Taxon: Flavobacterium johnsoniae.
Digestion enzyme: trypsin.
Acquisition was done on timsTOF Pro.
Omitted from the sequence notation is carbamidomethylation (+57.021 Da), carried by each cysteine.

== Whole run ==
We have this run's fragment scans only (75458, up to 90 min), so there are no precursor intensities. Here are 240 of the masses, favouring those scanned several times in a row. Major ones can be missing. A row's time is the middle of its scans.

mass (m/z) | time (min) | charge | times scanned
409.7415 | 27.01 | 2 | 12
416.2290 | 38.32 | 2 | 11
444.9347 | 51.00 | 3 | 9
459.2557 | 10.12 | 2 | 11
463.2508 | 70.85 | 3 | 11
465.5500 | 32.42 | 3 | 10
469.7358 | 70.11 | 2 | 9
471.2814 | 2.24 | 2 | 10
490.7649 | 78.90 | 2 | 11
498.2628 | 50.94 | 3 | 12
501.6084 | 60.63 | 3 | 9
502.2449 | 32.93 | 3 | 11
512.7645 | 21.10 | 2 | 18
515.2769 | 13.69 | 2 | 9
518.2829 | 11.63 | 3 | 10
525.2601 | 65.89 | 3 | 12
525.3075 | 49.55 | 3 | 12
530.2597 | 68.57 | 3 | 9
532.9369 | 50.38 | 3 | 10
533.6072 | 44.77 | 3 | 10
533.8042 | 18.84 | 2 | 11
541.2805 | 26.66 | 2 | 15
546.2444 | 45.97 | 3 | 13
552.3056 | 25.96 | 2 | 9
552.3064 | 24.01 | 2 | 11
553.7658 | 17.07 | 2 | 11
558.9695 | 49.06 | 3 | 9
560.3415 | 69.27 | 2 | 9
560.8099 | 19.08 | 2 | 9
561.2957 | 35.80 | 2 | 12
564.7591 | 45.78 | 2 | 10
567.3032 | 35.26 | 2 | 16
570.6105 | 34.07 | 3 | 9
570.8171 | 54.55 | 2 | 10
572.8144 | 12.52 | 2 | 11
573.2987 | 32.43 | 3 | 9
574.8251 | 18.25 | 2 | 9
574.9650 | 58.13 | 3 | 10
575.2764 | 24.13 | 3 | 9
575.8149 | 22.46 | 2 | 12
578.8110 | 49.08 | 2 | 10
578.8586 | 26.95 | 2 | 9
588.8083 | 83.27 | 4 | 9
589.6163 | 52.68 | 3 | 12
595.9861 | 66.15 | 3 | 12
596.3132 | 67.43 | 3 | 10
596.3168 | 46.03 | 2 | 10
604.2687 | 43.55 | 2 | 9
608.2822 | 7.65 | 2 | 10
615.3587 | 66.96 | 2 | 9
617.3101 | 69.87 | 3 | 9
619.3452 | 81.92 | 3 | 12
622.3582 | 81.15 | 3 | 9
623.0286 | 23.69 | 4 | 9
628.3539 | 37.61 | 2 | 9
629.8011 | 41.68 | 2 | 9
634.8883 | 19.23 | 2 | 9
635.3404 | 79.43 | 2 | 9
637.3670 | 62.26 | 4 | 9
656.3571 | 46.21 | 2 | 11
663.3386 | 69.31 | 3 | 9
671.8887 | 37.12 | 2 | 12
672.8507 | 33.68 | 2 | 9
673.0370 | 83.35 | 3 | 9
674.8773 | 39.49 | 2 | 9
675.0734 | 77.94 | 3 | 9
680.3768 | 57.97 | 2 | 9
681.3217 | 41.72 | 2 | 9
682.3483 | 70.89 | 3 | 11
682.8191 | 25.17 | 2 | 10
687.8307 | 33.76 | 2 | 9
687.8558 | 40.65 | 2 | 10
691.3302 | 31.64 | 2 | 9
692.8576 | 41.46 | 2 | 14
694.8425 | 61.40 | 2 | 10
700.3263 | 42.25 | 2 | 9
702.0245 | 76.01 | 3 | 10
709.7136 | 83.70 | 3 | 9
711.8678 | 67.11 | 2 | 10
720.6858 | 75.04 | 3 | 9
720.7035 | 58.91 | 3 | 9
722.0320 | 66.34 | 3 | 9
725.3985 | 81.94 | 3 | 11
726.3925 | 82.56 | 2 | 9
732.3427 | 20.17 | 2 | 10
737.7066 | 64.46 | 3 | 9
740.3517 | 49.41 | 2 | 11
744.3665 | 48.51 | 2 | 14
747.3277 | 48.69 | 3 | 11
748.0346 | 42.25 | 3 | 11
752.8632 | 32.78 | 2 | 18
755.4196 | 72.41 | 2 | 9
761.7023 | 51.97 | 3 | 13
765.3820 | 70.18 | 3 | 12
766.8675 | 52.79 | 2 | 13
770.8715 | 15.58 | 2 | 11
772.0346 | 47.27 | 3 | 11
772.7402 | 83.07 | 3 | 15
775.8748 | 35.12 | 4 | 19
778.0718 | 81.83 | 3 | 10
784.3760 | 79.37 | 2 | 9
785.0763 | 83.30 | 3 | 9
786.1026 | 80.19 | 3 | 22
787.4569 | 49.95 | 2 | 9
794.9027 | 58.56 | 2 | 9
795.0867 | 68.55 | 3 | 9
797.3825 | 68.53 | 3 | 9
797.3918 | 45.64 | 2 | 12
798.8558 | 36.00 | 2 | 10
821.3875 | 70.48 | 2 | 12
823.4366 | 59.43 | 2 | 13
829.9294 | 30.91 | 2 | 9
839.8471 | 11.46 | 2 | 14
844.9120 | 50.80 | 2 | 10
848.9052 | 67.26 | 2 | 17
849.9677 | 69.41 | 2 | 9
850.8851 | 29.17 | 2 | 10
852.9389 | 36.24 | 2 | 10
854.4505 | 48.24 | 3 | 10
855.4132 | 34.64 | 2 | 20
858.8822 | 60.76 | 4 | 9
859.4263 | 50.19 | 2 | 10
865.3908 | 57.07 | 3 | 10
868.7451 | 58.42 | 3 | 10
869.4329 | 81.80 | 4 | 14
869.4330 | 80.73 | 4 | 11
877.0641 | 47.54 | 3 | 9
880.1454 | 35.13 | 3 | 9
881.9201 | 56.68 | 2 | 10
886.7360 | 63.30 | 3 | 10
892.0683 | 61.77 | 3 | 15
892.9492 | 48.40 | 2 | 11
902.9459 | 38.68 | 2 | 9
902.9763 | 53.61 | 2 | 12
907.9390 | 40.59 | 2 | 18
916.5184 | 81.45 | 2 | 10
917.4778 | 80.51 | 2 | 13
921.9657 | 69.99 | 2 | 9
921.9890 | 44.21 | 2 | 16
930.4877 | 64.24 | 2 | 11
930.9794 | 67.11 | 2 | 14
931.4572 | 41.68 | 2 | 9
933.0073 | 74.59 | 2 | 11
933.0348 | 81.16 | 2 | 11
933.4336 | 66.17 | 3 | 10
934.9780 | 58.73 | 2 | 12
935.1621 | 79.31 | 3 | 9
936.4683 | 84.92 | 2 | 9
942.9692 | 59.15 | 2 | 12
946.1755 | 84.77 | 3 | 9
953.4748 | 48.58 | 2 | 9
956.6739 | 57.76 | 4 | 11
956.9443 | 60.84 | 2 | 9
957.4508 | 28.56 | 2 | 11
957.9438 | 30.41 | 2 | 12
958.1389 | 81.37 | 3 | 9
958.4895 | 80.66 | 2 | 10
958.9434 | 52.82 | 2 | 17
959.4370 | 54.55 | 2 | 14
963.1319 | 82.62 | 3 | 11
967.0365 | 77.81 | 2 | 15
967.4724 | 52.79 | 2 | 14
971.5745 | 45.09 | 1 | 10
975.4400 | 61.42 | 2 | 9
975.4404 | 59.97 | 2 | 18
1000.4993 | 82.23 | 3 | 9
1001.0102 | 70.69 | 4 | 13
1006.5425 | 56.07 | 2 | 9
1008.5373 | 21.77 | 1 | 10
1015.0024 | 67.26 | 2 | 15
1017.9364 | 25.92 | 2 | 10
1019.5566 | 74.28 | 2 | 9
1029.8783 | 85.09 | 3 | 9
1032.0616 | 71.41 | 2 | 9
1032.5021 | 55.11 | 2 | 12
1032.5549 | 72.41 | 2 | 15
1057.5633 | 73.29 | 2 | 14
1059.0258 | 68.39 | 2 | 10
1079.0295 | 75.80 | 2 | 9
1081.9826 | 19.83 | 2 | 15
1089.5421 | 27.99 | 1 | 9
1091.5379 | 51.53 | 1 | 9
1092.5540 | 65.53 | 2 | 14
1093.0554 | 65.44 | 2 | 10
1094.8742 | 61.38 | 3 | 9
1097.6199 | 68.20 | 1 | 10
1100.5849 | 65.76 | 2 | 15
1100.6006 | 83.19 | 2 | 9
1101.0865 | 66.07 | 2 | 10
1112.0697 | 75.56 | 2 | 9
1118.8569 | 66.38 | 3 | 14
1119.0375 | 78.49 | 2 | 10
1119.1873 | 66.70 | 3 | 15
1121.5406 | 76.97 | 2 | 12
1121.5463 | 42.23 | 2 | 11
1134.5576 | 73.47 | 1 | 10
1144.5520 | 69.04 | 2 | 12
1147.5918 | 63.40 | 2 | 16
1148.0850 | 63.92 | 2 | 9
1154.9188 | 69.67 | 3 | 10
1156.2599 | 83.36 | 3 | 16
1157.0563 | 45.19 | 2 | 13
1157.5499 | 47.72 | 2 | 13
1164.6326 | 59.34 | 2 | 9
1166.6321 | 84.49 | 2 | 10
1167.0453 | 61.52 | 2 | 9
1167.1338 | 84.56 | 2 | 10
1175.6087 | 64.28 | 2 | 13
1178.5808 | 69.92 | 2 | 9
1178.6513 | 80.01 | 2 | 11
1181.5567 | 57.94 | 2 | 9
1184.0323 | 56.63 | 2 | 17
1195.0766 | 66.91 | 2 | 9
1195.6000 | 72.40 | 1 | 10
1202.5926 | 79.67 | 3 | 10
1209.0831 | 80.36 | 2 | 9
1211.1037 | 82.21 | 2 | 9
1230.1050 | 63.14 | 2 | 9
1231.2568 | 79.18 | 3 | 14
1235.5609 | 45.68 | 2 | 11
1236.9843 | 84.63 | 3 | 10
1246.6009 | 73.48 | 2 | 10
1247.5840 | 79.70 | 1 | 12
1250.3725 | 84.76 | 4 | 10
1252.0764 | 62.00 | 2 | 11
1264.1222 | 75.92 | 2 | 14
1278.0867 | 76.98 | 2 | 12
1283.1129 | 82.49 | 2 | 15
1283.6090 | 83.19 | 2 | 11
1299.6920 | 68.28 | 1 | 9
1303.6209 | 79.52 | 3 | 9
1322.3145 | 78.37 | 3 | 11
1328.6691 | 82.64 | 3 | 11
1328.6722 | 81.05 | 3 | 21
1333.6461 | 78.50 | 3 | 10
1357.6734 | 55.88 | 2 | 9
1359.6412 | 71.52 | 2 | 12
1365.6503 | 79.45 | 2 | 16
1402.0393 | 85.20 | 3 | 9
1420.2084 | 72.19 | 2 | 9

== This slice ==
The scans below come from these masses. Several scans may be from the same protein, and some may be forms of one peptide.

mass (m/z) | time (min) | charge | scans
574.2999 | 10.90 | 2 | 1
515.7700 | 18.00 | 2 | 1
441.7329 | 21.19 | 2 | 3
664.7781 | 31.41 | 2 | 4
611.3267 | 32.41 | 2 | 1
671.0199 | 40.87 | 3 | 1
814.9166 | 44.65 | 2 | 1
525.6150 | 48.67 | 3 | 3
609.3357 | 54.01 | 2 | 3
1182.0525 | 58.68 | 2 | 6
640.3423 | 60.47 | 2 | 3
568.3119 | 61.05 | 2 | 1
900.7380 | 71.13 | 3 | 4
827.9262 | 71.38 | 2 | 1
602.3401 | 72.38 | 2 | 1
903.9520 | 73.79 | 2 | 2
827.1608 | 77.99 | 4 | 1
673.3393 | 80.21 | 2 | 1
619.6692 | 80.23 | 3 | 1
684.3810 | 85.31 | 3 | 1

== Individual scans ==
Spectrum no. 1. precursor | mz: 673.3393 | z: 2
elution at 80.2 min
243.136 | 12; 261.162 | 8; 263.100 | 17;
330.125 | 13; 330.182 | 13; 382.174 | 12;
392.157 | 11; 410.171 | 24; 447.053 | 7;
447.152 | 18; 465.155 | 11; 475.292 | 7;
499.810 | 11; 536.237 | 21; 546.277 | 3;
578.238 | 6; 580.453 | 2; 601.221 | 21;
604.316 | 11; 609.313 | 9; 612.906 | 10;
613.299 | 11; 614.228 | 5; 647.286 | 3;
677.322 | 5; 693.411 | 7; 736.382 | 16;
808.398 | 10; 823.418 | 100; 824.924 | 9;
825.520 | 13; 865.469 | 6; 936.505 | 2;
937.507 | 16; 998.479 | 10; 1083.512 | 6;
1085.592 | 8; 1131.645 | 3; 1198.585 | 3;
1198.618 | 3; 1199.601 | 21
Assignments: 736.382 is y6, 823.418 is y7, 936.505 is y8, 1198.585 is y10, 263.100 is b2, 410.171 is b3, 392.157 is b3-H2O, 382.174 is a3
Putative IDs:
#1 FDFISFDDVLK	secure, 99%
Source protein: Uridylate kinase (pyrH, A0A1M5TEC9)

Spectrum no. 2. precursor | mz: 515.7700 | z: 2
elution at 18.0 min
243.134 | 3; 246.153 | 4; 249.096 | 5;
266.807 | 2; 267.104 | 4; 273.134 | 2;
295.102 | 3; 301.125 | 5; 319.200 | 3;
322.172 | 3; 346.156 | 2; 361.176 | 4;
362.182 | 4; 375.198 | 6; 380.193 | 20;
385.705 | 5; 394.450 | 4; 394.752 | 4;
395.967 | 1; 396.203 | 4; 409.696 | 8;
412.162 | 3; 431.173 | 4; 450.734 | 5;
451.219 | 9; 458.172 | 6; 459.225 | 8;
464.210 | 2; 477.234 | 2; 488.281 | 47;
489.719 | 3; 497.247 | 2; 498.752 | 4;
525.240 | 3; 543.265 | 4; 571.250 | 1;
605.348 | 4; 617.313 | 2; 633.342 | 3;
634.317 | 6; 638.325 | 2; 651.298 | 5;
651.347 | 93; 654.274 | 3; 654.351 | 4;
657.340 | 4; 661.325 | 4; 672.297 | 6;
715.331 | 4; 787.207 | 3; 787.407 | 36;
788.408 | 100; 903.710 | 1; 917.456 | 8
Assignments: 246.153 is y2, 375.198 is y3, 488.281 is y4, 651.347 is y5, 788.408 is y6, 917.456 is y7, 459.225 is y7²⁺, 243.134 is b2, 380.193 is b3, 543.265 is b4, 633.342 is y5-H2O, 634.317 is y5-NH3, 385.705 is y6-H2O²⁺, 362.182 is b3-H2O, 525.240 is b4-H2O, 638.325 is b5-H2O, 477.234 is int(YLEA)
Putative IDs:
#1 LEHYLEAR	secure, 99%
Source protein: Malate synthase (Fjoh_1738, A5FJ45)

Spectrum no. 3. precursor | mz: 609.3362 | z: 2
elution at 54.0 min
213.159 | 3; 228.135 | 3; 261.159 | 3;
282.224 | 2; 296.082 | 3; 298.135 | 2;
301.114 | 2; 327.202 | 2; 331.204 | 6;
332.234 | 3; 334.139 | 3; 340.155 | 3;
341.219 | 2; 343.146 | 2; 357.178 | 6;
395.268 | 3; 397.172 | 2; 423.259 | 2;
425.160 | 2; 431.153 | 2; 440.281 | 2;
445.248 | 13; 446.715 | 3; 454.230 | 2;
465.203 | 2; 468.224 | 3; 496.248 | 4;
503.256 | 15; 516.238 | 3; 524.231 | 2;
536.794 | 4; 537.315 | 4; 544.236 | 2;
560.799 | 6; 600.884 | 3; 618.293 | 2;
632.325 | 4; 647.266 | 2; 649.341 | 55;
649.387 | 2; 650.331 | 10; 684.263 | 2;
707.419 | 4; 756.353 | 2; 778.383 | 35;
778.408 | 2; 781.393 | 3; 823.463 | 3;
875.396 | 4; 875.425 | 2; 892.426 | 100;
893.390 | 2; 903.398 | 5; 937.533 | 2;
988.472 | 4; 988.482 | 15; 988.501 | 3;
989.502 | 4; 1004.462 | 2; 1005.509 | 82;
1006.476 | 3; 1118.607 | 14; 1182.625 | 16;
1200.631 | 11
Assignments: 331.204 is y3, 445.248 is y4, 649.341 is y6, 778.383 is y7, 892.426 is y8, 446.715 is y8²⁺, 1005.509 is y9, 503.256 is y9²⁺, 1118.607 is y10, 213.159 is b2, 440.281 is b4, 875.396 is y8-NH3, 988.482 is y9-NH3, 423.259 is b4-NH3, 228.135 is int(LN), 301.114 is int(NEG), 334.139 is int(EGF), 341.219 is int(LLN), 357.178 is int(LNE)
Putative IDs:
#1 VLLNEGFNGVR	secure, 99%
Source protein: Anaerobic ribonucleoside-triphosphate reductase (Fjoh_4058, A5FCK4)

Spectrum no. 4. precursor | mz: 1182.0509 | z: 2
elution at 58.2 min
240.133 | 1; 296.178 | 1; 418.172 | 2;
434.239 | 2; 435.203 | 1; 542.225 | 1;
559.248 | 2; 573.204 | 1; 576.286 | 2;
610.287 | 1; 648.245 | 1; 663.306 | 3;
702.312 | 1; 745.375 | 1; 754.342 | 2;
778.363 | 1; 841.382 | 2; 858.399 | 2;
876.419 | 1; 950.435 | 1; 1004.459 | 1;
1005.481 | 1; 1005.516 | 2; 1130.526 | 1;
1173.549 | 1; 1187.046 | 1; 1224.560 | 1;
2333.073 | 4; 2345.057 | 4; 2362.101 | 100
Assignments: -
Putative IDs: none found

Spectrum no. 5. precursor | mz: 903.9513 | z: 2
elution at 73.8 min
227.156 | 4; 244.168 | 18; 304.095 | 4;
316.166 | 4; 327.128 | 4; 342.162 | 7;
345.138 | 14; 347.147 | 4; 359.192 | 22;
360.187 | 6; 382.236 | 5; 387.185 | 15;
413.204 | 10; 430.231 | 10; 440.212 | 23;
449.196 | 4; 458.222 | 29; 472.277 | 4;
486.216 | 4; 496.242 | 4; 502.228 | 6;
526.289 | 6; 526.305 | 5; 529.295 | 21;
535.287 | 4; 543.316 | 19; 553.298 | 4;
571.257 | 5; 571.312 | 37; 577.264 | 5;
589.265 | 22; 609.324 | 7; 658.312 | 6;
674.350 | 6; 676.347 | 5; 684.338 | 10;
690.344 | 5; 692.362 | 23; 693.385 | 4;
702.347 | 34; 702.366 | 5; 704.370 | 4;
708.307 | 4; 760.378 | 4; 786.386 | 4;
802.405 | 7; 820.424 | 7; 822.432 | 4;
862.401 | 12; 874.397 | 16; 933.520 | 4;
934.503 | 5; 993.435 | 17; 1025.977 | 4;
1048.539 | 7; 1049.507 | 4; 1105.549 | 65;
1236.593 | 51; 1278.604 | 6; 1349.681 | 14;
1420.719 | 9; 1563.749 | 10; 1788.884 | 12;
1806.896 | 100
Assignments: 244.168 is y2, 359.192 is y3, 472.277 is y4, 529.295 is y5, 692.362 is y6, 820.424 is y7, 933.520 is y8, 1048.539 is y9, 1105.549 is y10, 1236.593 is y11, 1349.681 is y12, 1420.719 is y13, 387.185 is b4, 458.222 is b5, 571.312 is b6, 702.347 is b7, 874.397 is b9, 1278.604 is b12, 1563.749 is b15, 342.162 is y3-NH3, 674.350 is y6-H2O, 802.405 is y7-H2O, 440.212 is b5-H2O, 553.298 is b6-H2O, 684.338 is b7-H2O, 430.231 is a5, 543.316 is a6, 1806.896 is p, 304.095 is int(MGD), 345.138 is int(SGEA)
Putative IDs:
#1 LSGEALMGDLQYGIDPK	secure, 99%
Source protein: Uridylate kinase (pyrH, A0A1M5TEC9)

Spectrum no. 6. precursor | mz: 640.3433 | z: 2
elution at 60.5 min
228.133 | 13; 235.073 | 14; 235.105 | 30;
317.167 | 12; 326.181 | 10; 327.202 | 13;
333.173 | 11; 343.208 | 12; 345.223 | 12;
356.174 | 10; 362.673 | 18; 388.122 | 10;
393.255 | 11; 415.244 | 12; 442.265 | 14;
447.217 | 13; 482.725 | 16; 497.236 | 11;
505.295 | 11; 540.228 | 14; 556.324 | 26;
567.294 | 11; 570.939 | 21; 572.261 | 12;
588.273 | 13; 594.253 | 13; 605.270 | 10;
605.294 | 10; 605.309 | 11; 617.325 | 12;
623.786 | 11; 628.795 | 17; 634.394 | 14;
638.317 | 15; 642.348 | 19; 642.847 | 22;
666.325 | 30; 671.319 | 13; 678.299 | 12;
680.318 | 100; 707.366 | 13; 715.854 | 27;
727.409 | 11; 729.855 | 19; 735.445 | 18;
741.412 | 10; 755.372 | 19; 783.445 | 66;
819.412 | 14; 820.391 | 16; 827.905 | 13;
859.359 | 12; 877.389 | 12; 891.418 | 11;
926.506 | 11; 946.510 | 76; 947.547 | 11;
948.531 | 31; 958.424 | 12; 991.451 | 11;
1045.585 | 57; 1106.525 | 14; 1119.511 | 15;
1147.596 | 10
Assignments: 343.208 is y3, 556.324 is y5, 783.445 is y7, 946.510 is y8, 1045.585 is y9, 235.105 is b2, 497.236 is b4, 326.181 is y3-NH3, 594.253 is b5-NH3, 820.391 is b7-H2O, 327.202 is int(LNV)
Putative IDs:
#1 SFVYNLNVPAR	secure, 99%
Source protein: Anaerobic ribonucleoside-triphosphate reductase (Fjoh_4058, A5FCK4)

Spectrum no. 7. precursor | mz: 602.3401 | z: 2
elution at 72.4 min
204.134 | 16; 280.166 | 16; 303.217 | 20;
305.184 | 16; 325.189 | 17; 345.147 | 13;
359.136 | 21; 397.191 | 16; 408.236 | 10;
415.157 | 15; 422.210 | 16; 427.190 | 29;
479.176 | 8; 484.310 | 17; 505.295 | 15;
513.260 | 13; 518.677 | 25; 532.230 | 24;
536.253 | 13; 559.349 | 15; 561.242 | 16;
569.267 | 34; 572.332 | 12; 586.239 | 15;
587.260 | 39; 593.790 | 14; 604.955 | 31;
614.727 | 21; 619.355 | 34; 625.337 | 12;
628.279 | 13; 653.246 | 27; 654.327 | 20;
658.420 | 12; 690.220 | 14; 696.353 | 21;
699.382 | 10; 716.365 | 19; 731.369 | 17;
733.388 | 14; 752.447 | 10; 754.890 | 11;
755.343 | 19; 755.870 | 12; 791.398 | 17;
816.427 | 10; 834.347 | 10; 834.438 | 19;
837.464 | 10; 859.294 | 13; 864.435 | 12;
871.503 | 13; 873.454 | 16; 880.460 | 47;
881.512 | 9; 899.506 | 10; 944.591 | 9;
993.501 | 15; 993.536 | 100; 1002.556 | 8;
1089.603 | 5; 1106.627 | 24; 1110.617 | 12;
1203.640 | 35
Assignments: 204.134 is y2, 305.184 is y3, 505.295 is y5, 619.355 is y6, 733.388 is y7, 880.460 is y8, 993.536 is y9, 1106.627 is y10, 699.382 is b6, 899.506 is b8, 716.365 is y7-NH3, 1089.603 is y10-NH3, 871.503 is a8
Putative IDs:
#1 PILFNNTVTGK	secure, 99%
Source protein: Aspartate kinase (SAMN05444388_101444, A0A1M5GK88)

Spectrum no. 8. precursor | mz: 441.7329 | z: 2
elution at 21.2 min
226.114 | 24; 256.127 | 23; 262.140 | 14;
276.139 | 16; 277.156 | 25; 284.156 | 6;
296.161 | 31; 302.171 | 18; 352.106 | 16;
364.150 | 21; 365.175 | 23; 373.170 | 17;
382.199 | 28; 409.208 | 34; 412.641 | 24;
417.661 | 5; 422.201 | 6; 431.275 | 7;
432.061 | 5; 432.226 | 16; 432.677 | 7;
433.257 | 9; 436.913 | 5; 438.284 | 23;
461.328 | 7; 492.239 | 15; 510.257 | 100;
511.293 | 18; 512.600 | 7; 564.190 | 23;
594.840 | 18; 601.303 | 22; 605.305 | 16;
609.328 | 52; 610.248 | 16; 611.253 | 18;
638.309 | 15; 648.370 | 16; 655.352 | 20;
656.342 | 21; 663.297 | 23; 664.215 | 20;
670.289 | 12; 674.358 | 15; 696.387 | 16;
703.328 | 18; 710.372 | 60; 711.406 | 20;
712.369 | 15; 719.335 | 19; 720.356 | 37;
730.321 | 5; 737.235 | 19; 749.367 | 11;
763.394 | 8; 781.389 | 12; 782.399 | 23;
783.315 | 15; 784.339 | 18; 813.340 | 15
Assignments: 262.140 is y2, 409.208 is y3, 510.257 is y4, 609.328 is y5, 710.372 is y6, 492.239 is y4-H2O, 296.161 is y5-H2O²⁺, 763.394 is y7-H2O, 382.199 is y7-H2O²⁺, 256.127 is b3-H2O, 302.171 is int(TVT), 364.150 is int(TFD)
Putative IDs:
#1 TATVTFDK	secure, 99%
Source protein: Fjo10 (fjo10, Q9EZL5)

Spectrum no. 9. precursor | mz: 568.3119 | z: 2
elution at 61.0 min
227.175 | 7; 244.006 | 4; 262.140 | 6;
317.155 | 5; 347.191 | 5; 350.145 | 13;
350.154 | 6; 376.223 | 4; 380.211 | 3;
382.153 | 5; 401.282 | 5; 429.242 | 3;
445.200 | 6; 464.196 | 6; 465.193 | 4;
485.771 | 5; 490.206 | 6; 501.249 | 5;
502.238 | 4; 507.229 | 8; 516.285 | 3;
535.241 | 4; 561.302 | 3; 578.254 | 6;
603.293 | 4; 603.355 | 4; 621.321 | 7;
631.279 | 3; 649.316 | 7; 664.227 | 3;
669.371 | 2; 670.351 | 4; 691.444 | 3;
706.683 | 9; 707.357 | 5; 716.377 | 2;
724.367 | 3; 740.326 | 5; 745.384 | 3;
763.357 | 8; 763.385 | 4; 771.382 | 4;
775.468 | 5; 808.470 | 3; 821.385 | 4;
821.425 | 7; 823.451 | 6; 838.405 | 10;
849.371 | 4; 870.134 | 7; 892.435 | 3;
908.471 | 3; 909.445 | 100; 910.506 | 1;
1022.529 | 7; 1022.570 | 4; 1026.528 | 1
Assignments: 262.140 is y2, 561.302 is y4, 724.367 is y5, 838.405 is y6, 909.445 is y7, 1022.529 is y8, 227.175 is b2, 821.385 is y6-NH3
Putative IDs:
#1 IIANYWLDK	secure, 99%
Source protein: Anaerobic ribonucleoside-triphosphate reductase (Fjoh_4058, A5FCK4)

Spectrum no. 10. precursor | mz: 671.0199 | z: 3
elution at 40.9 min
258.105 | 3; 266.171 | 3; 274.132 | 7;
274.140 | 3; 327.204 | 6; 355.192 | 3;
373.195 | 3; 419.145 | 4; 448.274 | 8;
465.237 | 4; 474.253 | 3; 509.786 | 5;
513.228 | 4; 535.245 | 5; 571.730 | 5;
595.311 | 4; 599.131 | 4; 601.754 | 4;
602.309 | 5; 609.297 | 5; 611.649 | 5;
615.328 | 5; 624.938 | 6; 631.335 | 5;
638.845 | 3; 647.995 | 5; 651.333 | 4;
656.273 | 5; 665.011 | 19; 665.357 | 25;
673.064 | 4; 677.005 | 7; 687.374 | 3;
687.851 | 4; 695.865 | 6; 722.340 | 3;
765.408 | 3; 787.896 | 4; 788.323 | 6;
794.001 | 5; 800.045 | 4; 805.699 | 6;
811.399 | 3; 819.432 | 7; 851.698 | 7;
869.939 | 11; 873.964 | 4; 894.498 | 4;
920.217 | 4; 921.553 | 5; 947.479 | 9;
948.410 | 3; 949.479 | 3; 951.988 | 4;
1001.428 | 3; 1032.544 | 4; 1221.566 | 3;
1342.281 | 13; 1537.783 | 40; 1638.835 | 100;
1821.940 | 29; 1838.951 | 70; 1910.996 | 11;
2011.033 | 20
Relative to scan 8, this peptide measures about 1128.59 Da heavier. Shifted by that mass: scan 8's y3 to 1537.783 (y13 here), y4 to 1638.835 (y14 here), y6 to 1838.951 (y16 here).
Assignments: 448.274 is y4, 819.432 is y7, 947.479 is y8, 695.865 is y12²⁺, 1537.783 is y13, 1638.835 is y14, 1838.951 is y16, 274.140 is b3, 474.253 is b5, 687.374 is y6-H2O, 465.237 is y8-H2O²⁺, 811.399 is y14-NH3²⁺, 1821.940 is y16-NH3, 355.192 is b4-H2O, 665.011 is p-H2O³⁺, 2011.033 is p
Putative IDs:
#1 TATVTFDKTVQNQESLTK	probable, 90%
Source protein: Fjo10 (fjo10, Q9EZL5)

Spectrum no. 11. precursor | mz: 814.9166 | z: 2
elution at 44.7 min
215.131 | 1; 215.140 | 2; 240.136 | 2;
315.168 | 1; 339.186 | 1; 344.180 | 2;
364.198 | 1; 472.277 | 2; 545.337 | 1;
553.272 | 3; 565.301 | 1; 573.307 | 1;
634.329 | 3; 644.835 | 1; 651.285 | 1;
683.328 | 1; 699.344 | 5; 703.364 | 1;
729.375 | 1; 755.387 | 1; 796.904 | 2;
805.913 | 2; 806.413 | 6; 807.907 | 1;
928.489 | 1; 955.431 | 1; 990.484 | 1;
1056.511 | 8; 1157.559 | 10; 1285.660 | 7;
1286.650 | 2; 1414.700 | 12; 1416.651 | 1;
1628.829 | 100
Assignments: 553.272 is y4, 1056.511 is y8, 1157.559 is y9, 1285.660 is y10, 1414.700 is y11, 215.140 is b2, 344.180 is b3, 472.277 is b4, 634.329 is y10-H2O²⁺, 699.344 is y11-NH3²⁺, 755.387 is y12-H2O²⁺, 805.913 is p-H2O²⁺, 806.413 is p-NH3²⁺, 1628.829 is p
Putative IDs:
#1 TIEKTELNFQSYR	probable, 90%
Source protein: DUF4266 domain-containing protein (SAMN05444388_1259, A0A1M5W903)

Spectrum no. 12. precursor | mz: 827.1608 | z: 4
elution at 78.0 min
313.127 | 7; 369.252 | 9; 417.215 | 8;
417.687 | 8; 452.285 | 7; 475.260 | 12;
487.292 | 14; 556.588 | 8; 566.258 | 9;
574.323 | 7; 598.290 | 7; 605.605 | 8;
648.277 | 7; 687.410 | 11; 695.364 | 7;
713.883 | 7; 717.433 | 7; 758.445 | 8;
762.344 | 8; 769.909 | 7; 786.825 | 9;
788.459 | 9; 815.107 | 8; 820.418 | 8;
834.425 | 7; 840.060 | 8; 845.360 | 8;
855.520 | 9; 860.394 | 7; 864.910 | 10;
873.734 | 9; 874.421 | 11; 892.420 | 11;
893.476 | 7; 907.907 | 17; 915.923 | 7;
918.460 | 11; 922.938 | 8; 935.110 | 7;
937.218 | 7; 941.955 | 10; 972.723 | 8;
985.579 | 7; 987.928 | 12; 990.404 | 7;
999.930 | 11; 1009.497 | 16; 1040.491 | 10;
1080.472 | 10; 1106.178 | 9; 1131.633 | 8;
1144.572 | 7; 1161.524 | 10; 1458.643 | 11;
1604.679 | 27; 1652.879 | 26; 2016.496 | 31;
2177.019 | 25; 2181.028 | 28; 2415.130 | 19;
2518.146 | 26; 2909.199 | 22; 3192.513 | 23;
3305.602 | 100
Assignments: 1604.679 is y13, 907.907 is y15²⁺, 605.605 is y15³⁺, 987.928 is y16²⁺, 1161.524 is y19²⁺, 2518.146 is y21, 840.060 is y21³⁺, 873.734 is y22³⁺, 3192.513 is y27, 487.292 is b4, 687.410 is b6, 788.459 is b7, 1131.633 is b10, 3305.602 is p, 574.323 is int(PYITV)
Putative IDs:
#1 LPYITVTPVFSICPIHGYLDGEHEYCPK	probable, 90%
Source protein: Anaerobic ribonucleoside-triphosphate reductase (Fjoh_4058, A5FCK4)

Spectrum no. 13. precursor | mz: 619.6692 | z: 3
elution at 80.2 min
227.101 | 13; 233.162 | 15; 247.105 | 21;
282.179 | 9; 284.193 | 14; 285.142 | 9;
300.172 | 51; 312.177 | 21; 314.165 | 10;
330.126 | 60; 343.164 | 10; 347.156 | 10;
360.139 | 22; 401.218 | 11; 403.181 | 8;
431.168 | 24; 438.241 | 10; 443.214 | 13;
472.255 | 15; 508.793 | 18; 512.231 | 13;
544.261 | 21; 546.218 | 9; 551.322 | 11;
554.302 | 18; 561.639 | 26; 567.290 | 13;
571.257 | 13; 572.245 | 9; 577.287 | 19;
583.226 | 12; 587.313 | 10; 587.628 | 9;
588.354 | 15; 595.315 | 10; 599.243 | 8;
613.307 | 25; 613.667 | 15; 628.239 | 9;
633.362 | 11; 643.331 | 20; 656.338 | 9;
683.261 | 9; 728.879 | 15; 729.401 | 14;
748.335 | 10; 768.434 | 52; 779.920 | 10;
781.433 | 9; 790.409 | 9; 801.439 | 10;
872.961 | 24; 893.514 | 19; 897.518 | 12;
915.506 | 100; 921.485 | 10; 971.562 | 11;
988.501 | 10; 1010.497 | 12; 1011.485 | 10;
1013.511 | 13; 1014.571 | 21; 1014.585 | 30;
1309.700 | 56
Assignments: 312.177 is y2, 554.302 is y4, 768.434 is y6, 915.506 is y7, 1014.571 is y8, 300.172 is b2, 401.218 is b3, 613.667 is p-H2O³⁺, 330.126 is int(EEA), 360.139 is int(TEE), 443.214 is int(EEAI), 546.218 is int(WTEE)
Putative IDs:
#1 IWTEEAIVFITELHR	secure, 99%
Source protein: Malate synthase (Fjoh_1738, A5FJ45)

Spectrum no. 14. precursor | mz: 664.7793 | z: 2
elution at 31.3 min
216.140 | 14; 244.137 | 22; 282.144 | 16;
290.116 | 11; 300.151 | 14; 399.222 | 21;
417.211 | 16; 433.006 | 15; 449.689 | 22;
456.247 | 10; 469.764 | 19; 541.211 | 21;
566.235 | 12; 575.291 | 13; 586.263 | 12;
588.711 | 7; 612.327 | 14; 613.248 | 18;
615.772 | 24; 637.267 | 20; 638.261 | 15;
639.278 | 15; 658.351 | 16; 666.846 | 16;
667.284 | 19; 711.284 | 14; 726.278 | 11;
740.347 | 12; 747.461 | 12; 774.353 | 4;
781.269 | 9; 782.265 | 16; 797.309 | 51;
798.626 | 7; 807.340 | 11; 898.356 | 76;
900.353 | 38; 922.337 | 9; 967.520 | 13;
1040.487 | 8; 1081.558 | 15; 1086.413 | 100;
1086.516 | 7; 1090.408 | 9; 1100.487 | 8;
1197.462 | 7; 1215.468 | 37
Assignments: 566.235 is y5, 637.267 is y6, 797.309 is y7, 898.356 is y8, 449.689 is y8²⁺, 1086.413 is y10, 1215.468 is y11, 300.151 is b3, 1197.462 is y11-H2O, 282.144 is b3-H2O, 290.116 is int(GMT)
Putative IDs:
#1 IEGMTCAMGCAK	secure, 99%
Source protein: Fjo10 (fjo10, Q9EZL5)

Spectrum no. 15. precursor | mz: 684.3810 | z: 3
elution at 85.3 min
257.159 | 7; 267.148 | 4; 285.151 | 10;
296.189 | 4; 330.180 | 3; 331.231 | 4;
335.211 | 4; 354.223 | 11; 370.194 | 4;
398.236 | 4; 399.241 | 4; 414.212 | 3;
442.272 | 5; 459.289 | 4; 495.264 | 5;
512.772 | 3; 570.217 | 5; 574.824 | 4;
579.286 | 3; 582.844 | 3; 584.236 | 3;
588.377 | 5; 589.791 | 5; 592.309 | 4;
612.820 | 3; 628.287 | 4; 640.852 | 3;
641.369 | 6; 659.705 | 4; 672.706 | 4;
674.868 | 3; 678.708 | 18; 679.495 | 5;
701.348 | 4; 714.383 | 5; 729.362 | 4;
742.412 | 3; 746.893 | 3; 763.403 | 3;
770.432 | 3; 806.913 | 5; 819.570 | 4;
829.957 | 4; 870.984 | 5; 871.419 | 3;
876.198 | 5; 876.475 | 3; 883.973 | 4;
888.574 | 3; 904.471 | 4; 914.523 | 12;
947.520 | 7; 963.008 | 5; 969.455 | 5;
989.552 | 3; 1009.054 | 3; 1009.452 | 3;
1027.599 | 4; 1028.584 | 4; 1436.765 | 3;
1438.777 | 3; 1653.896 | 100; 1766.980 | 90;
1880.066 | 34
Assignments: 331.231 is y3, 459.289 is y4, 914.523 is y8, 1027.599 is y9, 582.844 is y10²⁺, 770.432 is y13²⁺, 1653.896 is y14, 1766.980 is y15, 1880.066 is y16, 285.151 is b3, 398.236 is b4, 512.772 is b9²⁺, 442.272 is y4-NH3, 267.148 is b3-H2O, 495.264 is b5-NH3, 257.159 is a3, 678.708 is p-NH3³⁺
Putative IDs:
#1 GNIINLFDHLNDLLQIAK	secure, 99%
Source protein: Anaerobic ribonucleoside-triphosphate reductase (Fjoh_4058, A5FCK4)

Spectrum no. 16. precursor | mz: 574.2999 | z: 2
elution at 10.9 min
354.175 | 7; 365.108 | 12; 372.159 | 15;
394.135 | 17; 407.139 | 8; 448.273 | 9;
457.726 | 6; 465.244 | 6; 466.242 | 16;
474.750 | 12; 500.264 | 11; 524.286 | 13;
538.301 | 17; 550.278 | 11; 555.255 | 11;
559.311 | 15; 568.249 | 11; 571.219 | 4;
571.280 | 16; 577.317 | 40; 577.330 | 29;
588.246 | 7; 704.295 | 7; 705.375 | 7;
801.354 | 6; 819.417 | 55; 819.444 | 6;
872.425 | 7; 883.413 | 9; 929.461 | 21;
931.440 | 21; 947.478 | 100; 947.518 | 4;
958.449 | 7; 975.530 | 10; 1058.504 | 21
Against scan 10, the neutral mass is about 863.45 Da lighter. Recurring here: scan 10's y4, y7 and y8.
Assignments: 448.273 is y4, 577.317 is y5, 705.375 is y6, 819.417 is y7, 947.478 is y8, 571.280 is b5, 559.311 is y5-H2O, 929.461 is y8-H2O, 883.413 is b8-NH3
Putative IDs:
#1 TVQNQESLTK	secure, 99%
Source protein: Fjo10 (fjo10, Q9EZL5)

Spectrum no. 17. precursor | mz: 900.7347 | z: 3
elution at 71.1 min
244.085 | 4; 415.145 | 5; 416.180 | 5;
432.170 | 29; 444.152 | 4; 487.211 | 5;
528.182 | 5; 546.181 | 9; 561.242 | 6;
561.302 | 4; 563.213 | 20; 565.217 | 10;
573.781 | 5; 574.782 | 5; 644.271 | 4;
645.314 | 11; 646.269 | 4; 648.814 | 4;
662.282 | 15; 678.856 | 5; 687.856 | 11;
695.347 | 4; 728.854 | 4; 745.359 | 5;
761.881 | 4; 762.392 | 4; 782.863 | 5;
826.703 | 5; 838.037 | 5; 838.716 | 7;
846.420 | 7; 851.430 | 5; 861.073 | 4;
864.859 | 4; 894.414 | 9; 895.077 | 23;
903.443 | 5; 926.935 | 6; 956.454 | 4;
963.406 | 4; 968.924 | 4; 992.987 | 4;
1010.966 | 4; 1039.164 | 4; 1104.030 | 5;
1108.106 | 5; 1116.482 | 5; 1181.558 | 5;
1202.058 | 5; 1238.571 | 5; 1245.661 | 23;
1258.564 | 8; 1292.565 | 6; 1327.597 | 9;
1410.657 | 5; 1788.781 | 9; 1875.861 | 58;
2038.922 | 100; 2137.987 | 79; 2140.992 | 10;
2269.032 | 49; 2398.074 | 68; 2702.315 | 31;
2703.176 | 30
Assignments: -
Putative IDs: unassigned

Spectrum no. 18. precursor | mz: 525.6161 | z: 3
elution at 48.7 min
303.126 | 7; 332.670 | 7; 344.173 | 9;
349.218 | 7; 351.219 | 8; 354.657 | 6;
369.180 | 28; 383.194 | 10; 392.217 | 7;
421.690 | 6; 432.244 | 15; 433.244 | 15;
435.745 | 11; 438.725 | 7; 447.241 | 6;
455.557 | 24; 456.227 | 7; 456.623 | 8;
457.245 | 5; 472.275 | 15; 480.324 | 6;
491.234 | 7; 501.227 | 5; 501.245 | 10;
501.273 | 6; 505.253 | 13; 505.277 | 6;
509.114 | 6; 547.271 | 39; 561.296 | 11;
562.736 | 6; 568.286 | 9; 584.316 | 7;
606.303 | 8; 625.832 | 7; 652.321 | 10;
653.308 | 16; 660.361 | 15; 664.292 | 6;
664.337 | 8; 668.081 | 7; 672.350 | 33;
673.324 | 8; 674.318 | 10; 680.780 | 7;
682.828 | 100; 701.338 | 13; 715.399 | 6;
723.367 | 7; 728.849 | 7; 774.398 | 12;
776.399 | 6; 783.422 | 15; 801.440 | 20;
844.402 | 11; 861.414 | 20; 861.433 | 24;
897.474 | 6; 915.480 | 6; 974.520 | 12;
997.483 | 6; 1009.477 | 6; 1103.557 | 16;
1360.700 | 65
Assignments: 432.244 is y4, 547.271 is y5, 660.361 is y6, 774.398 is y7, 861.433 is y8, 974.520 is y9, 1103.557 is y10, 1360.700 is y12, 472.275 is b4, 801.440 is b7, 915.480 is b8, 844.402 is y8-NH3, 672.350 is y12-NH3²⁺, 783.422 is b7-H2O, 392.217 is b7-H2O²⁺, 897.474 is b8-H2O
Putative IDs:
#1 TIEKELSNLDGVEK	secure, 99%
Source protein: Fjo10 (fjo10, Q9EZL5)

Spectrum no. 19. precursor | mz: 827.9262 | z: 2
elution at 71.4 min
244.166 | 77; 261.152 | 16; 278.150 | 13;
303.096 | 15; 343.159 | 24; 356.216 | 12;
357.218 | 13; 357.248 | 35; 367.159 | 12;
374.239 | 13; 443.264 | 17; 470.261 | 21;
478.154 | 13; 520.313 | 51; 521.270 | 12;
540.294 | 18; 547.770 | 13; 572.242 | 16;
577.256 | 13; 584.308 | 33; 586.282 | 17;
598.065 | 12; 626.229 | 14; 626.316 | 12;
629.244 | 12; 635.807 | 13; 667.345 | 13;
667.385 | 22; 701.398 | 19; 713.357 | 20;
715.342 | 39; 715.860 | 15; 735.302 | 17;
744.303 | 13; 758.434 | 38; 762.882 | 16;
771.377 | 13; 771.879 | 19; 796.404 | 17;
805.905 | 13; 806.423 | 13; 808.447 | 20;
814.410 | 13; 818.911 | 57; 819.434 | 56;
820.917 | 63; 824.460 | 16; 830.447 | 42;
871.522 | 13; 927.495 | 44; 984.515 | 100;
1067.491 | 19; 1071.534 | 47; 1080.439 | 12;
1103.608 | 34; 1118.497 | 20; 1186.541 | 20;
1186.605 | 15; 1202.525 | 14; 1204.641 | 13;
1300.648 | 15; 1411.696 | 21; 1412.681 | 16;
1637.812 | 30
Assignments: 244.166 is y2, 357.248 is y3, 520.313 is y4, 667.385 is y5, 830.447 is y6, 927.495 is y7, 984.515 is y8, 1071.534 is y9, 771.377 is y13²⁺, 356.216 is b3, 470.261 is b4, 584.308 is b5, 1411.696 is b12, 762.882 is y13-NH3²⁺, 1118.497 is b10-NH3, 818.911 is p-H2O²⁺, 771.879 is y13²⁺+i
Putative IDs:
#1 LLENNSGPYFYIPK	secure, 99%
Source protein: Malate synthase (Fjoh_1738, A5FJ45)

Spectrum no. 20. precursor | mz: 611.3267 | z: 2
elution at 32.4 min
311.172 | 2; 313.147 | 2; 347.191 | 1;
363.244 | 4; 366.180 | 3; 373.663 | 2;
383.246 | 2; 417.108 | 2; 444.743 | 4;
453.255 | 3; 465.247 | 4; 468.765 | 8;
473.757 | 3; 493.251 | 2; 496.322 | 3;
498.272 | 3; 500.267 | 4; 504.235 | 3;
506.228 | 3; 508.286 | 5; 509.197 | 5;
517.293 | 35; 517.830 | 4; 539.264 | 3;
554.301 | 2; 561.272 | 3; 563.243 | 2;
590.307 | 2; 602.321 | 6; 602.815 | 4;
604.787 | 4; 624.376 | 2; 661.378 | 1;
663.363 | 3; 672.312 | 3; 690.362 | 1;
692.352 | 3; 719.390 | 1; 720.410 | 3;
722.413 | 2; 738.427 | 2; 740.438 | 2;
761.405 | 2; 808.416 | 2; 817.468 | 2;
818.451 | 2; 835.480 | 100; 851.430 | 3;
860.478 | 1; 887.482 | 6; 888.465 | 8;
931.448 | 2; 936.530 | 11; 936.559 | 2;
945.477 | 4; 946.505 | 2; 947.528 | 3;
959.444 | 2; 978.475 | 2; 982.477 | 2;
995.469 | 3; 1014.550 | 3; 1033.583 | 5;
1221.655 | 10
Assignments: 383.246 is y3, 496.322 is y4, 624.376 is y5, 738.427 is y6, 835.480 is y7, 936.530 is y8, 468.765 is y8²⁺, 1033.583 is y9, 517.293 is y9²⁺, 818.451 is y7-NH3, 508.286 is y9-H2O²⁺, 959.444 is b9-NH3, 602.321 is p-H2O²⁺, 602.815 is p-NH3²⁺, 493.251 is int(NQIH), 590.307 is int(PNQIH)
Putative IDs:
#1 GMPTPNQIHVK	secure, 99%
Source protein: Malate synthase (Fjoh_1738, A5FJ45)

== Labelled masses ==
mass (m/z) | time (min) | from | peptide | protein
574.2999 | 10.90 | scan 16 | TVQNQESLTK | fjo10
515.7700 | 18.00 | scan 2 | LEHYLEAR | Malate synthase (A5FJ45)
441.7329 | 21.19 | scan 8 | TATVTFDK | fjo10
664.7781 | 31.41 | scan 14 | IEGMTCAMGCAK | fjo10
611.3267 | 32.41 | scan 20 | GMPTPNQIHVK | Malate synthase (A5FJ45)
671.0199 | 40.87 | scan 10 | TATVTFDKTVQNQESLTK | fjo10
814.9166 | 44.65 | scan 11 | TIEKTELNFQSYR | DUF4266 domain-containing protein (A0A1M5W903)
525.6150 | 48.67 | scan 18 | TIEKELSNLDGVEK | fjo10
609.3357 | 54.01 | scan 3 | VLLNEGFNGVR | Anaerobic ribonucleoside-triphosphate reductase (A5FCK4)
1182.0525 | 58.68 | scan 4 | unlabelled | -
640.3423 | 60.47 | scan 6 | SFVYNLNVPAR | Anaerobic ribonucleoside-triphosphate reductase (A5FCK4)
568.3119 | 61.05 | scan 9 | IIANYWLDK | Anaerobic ribonucleoside-triphosphate reductase (A5FCK4)
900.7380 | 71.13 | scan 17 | unlabelled | -
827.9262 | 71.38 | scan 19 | LLENNSGPYFYIPK | Malate synthase (A5FJ45)
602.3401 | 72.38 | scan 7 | PILFNNTVTGK | Aspartate kinase (A0A1M5GK88)
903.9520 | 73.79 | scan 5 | LSGEALMGDLQYGIDPK | pyrH
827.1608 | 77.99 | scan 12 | LPYITVTPVFSICPIHGYLDGEHEYCPK | Anaerobic ribonucleoside-triphosphate reductase (A5FCK4)
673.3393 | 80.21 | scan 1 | FDFISFDDVLK | pyrH
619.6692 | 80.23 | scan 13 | IWTEEAIVFITELHR | Malate synthase (A5FJ45)
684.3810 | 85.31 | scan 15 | GNIINLFDHLNDLLQIAK | Anaerobic ribonucleoside-triphosphate reductase (A5FCK4)

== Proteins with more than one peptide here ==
- Scans 1 and 5: 2 peptides of Uridylate kinase (pyrH, A0A1M5TEC9). These scans cover residues 10-26 and 178-188 of its 235 residues.
- Scans 2, 13, 19 and 20: 4 peptides of Malate synthase (Fjoh_1738, A5FJ45). These scans cover residues 32-46, 211-232 and 392-402 of its 540 residues.
- Scans 3, 6, 9, 12 and 15: 5 peptides of Anaerobic ribonucleoside-triphosphate reductase (Fjoh_4058, A5FCK4). These scans cover residues 140-148, 182-192, 254-264, 459-476 and 659-686 of its 707 residues.
- Scans 8, 10, 14, 16 and 18: 5 peptides of Fjo10 (fjo10, Q9EZL5). These scans cover residues 56-81 and 90-107 of its 125 residues.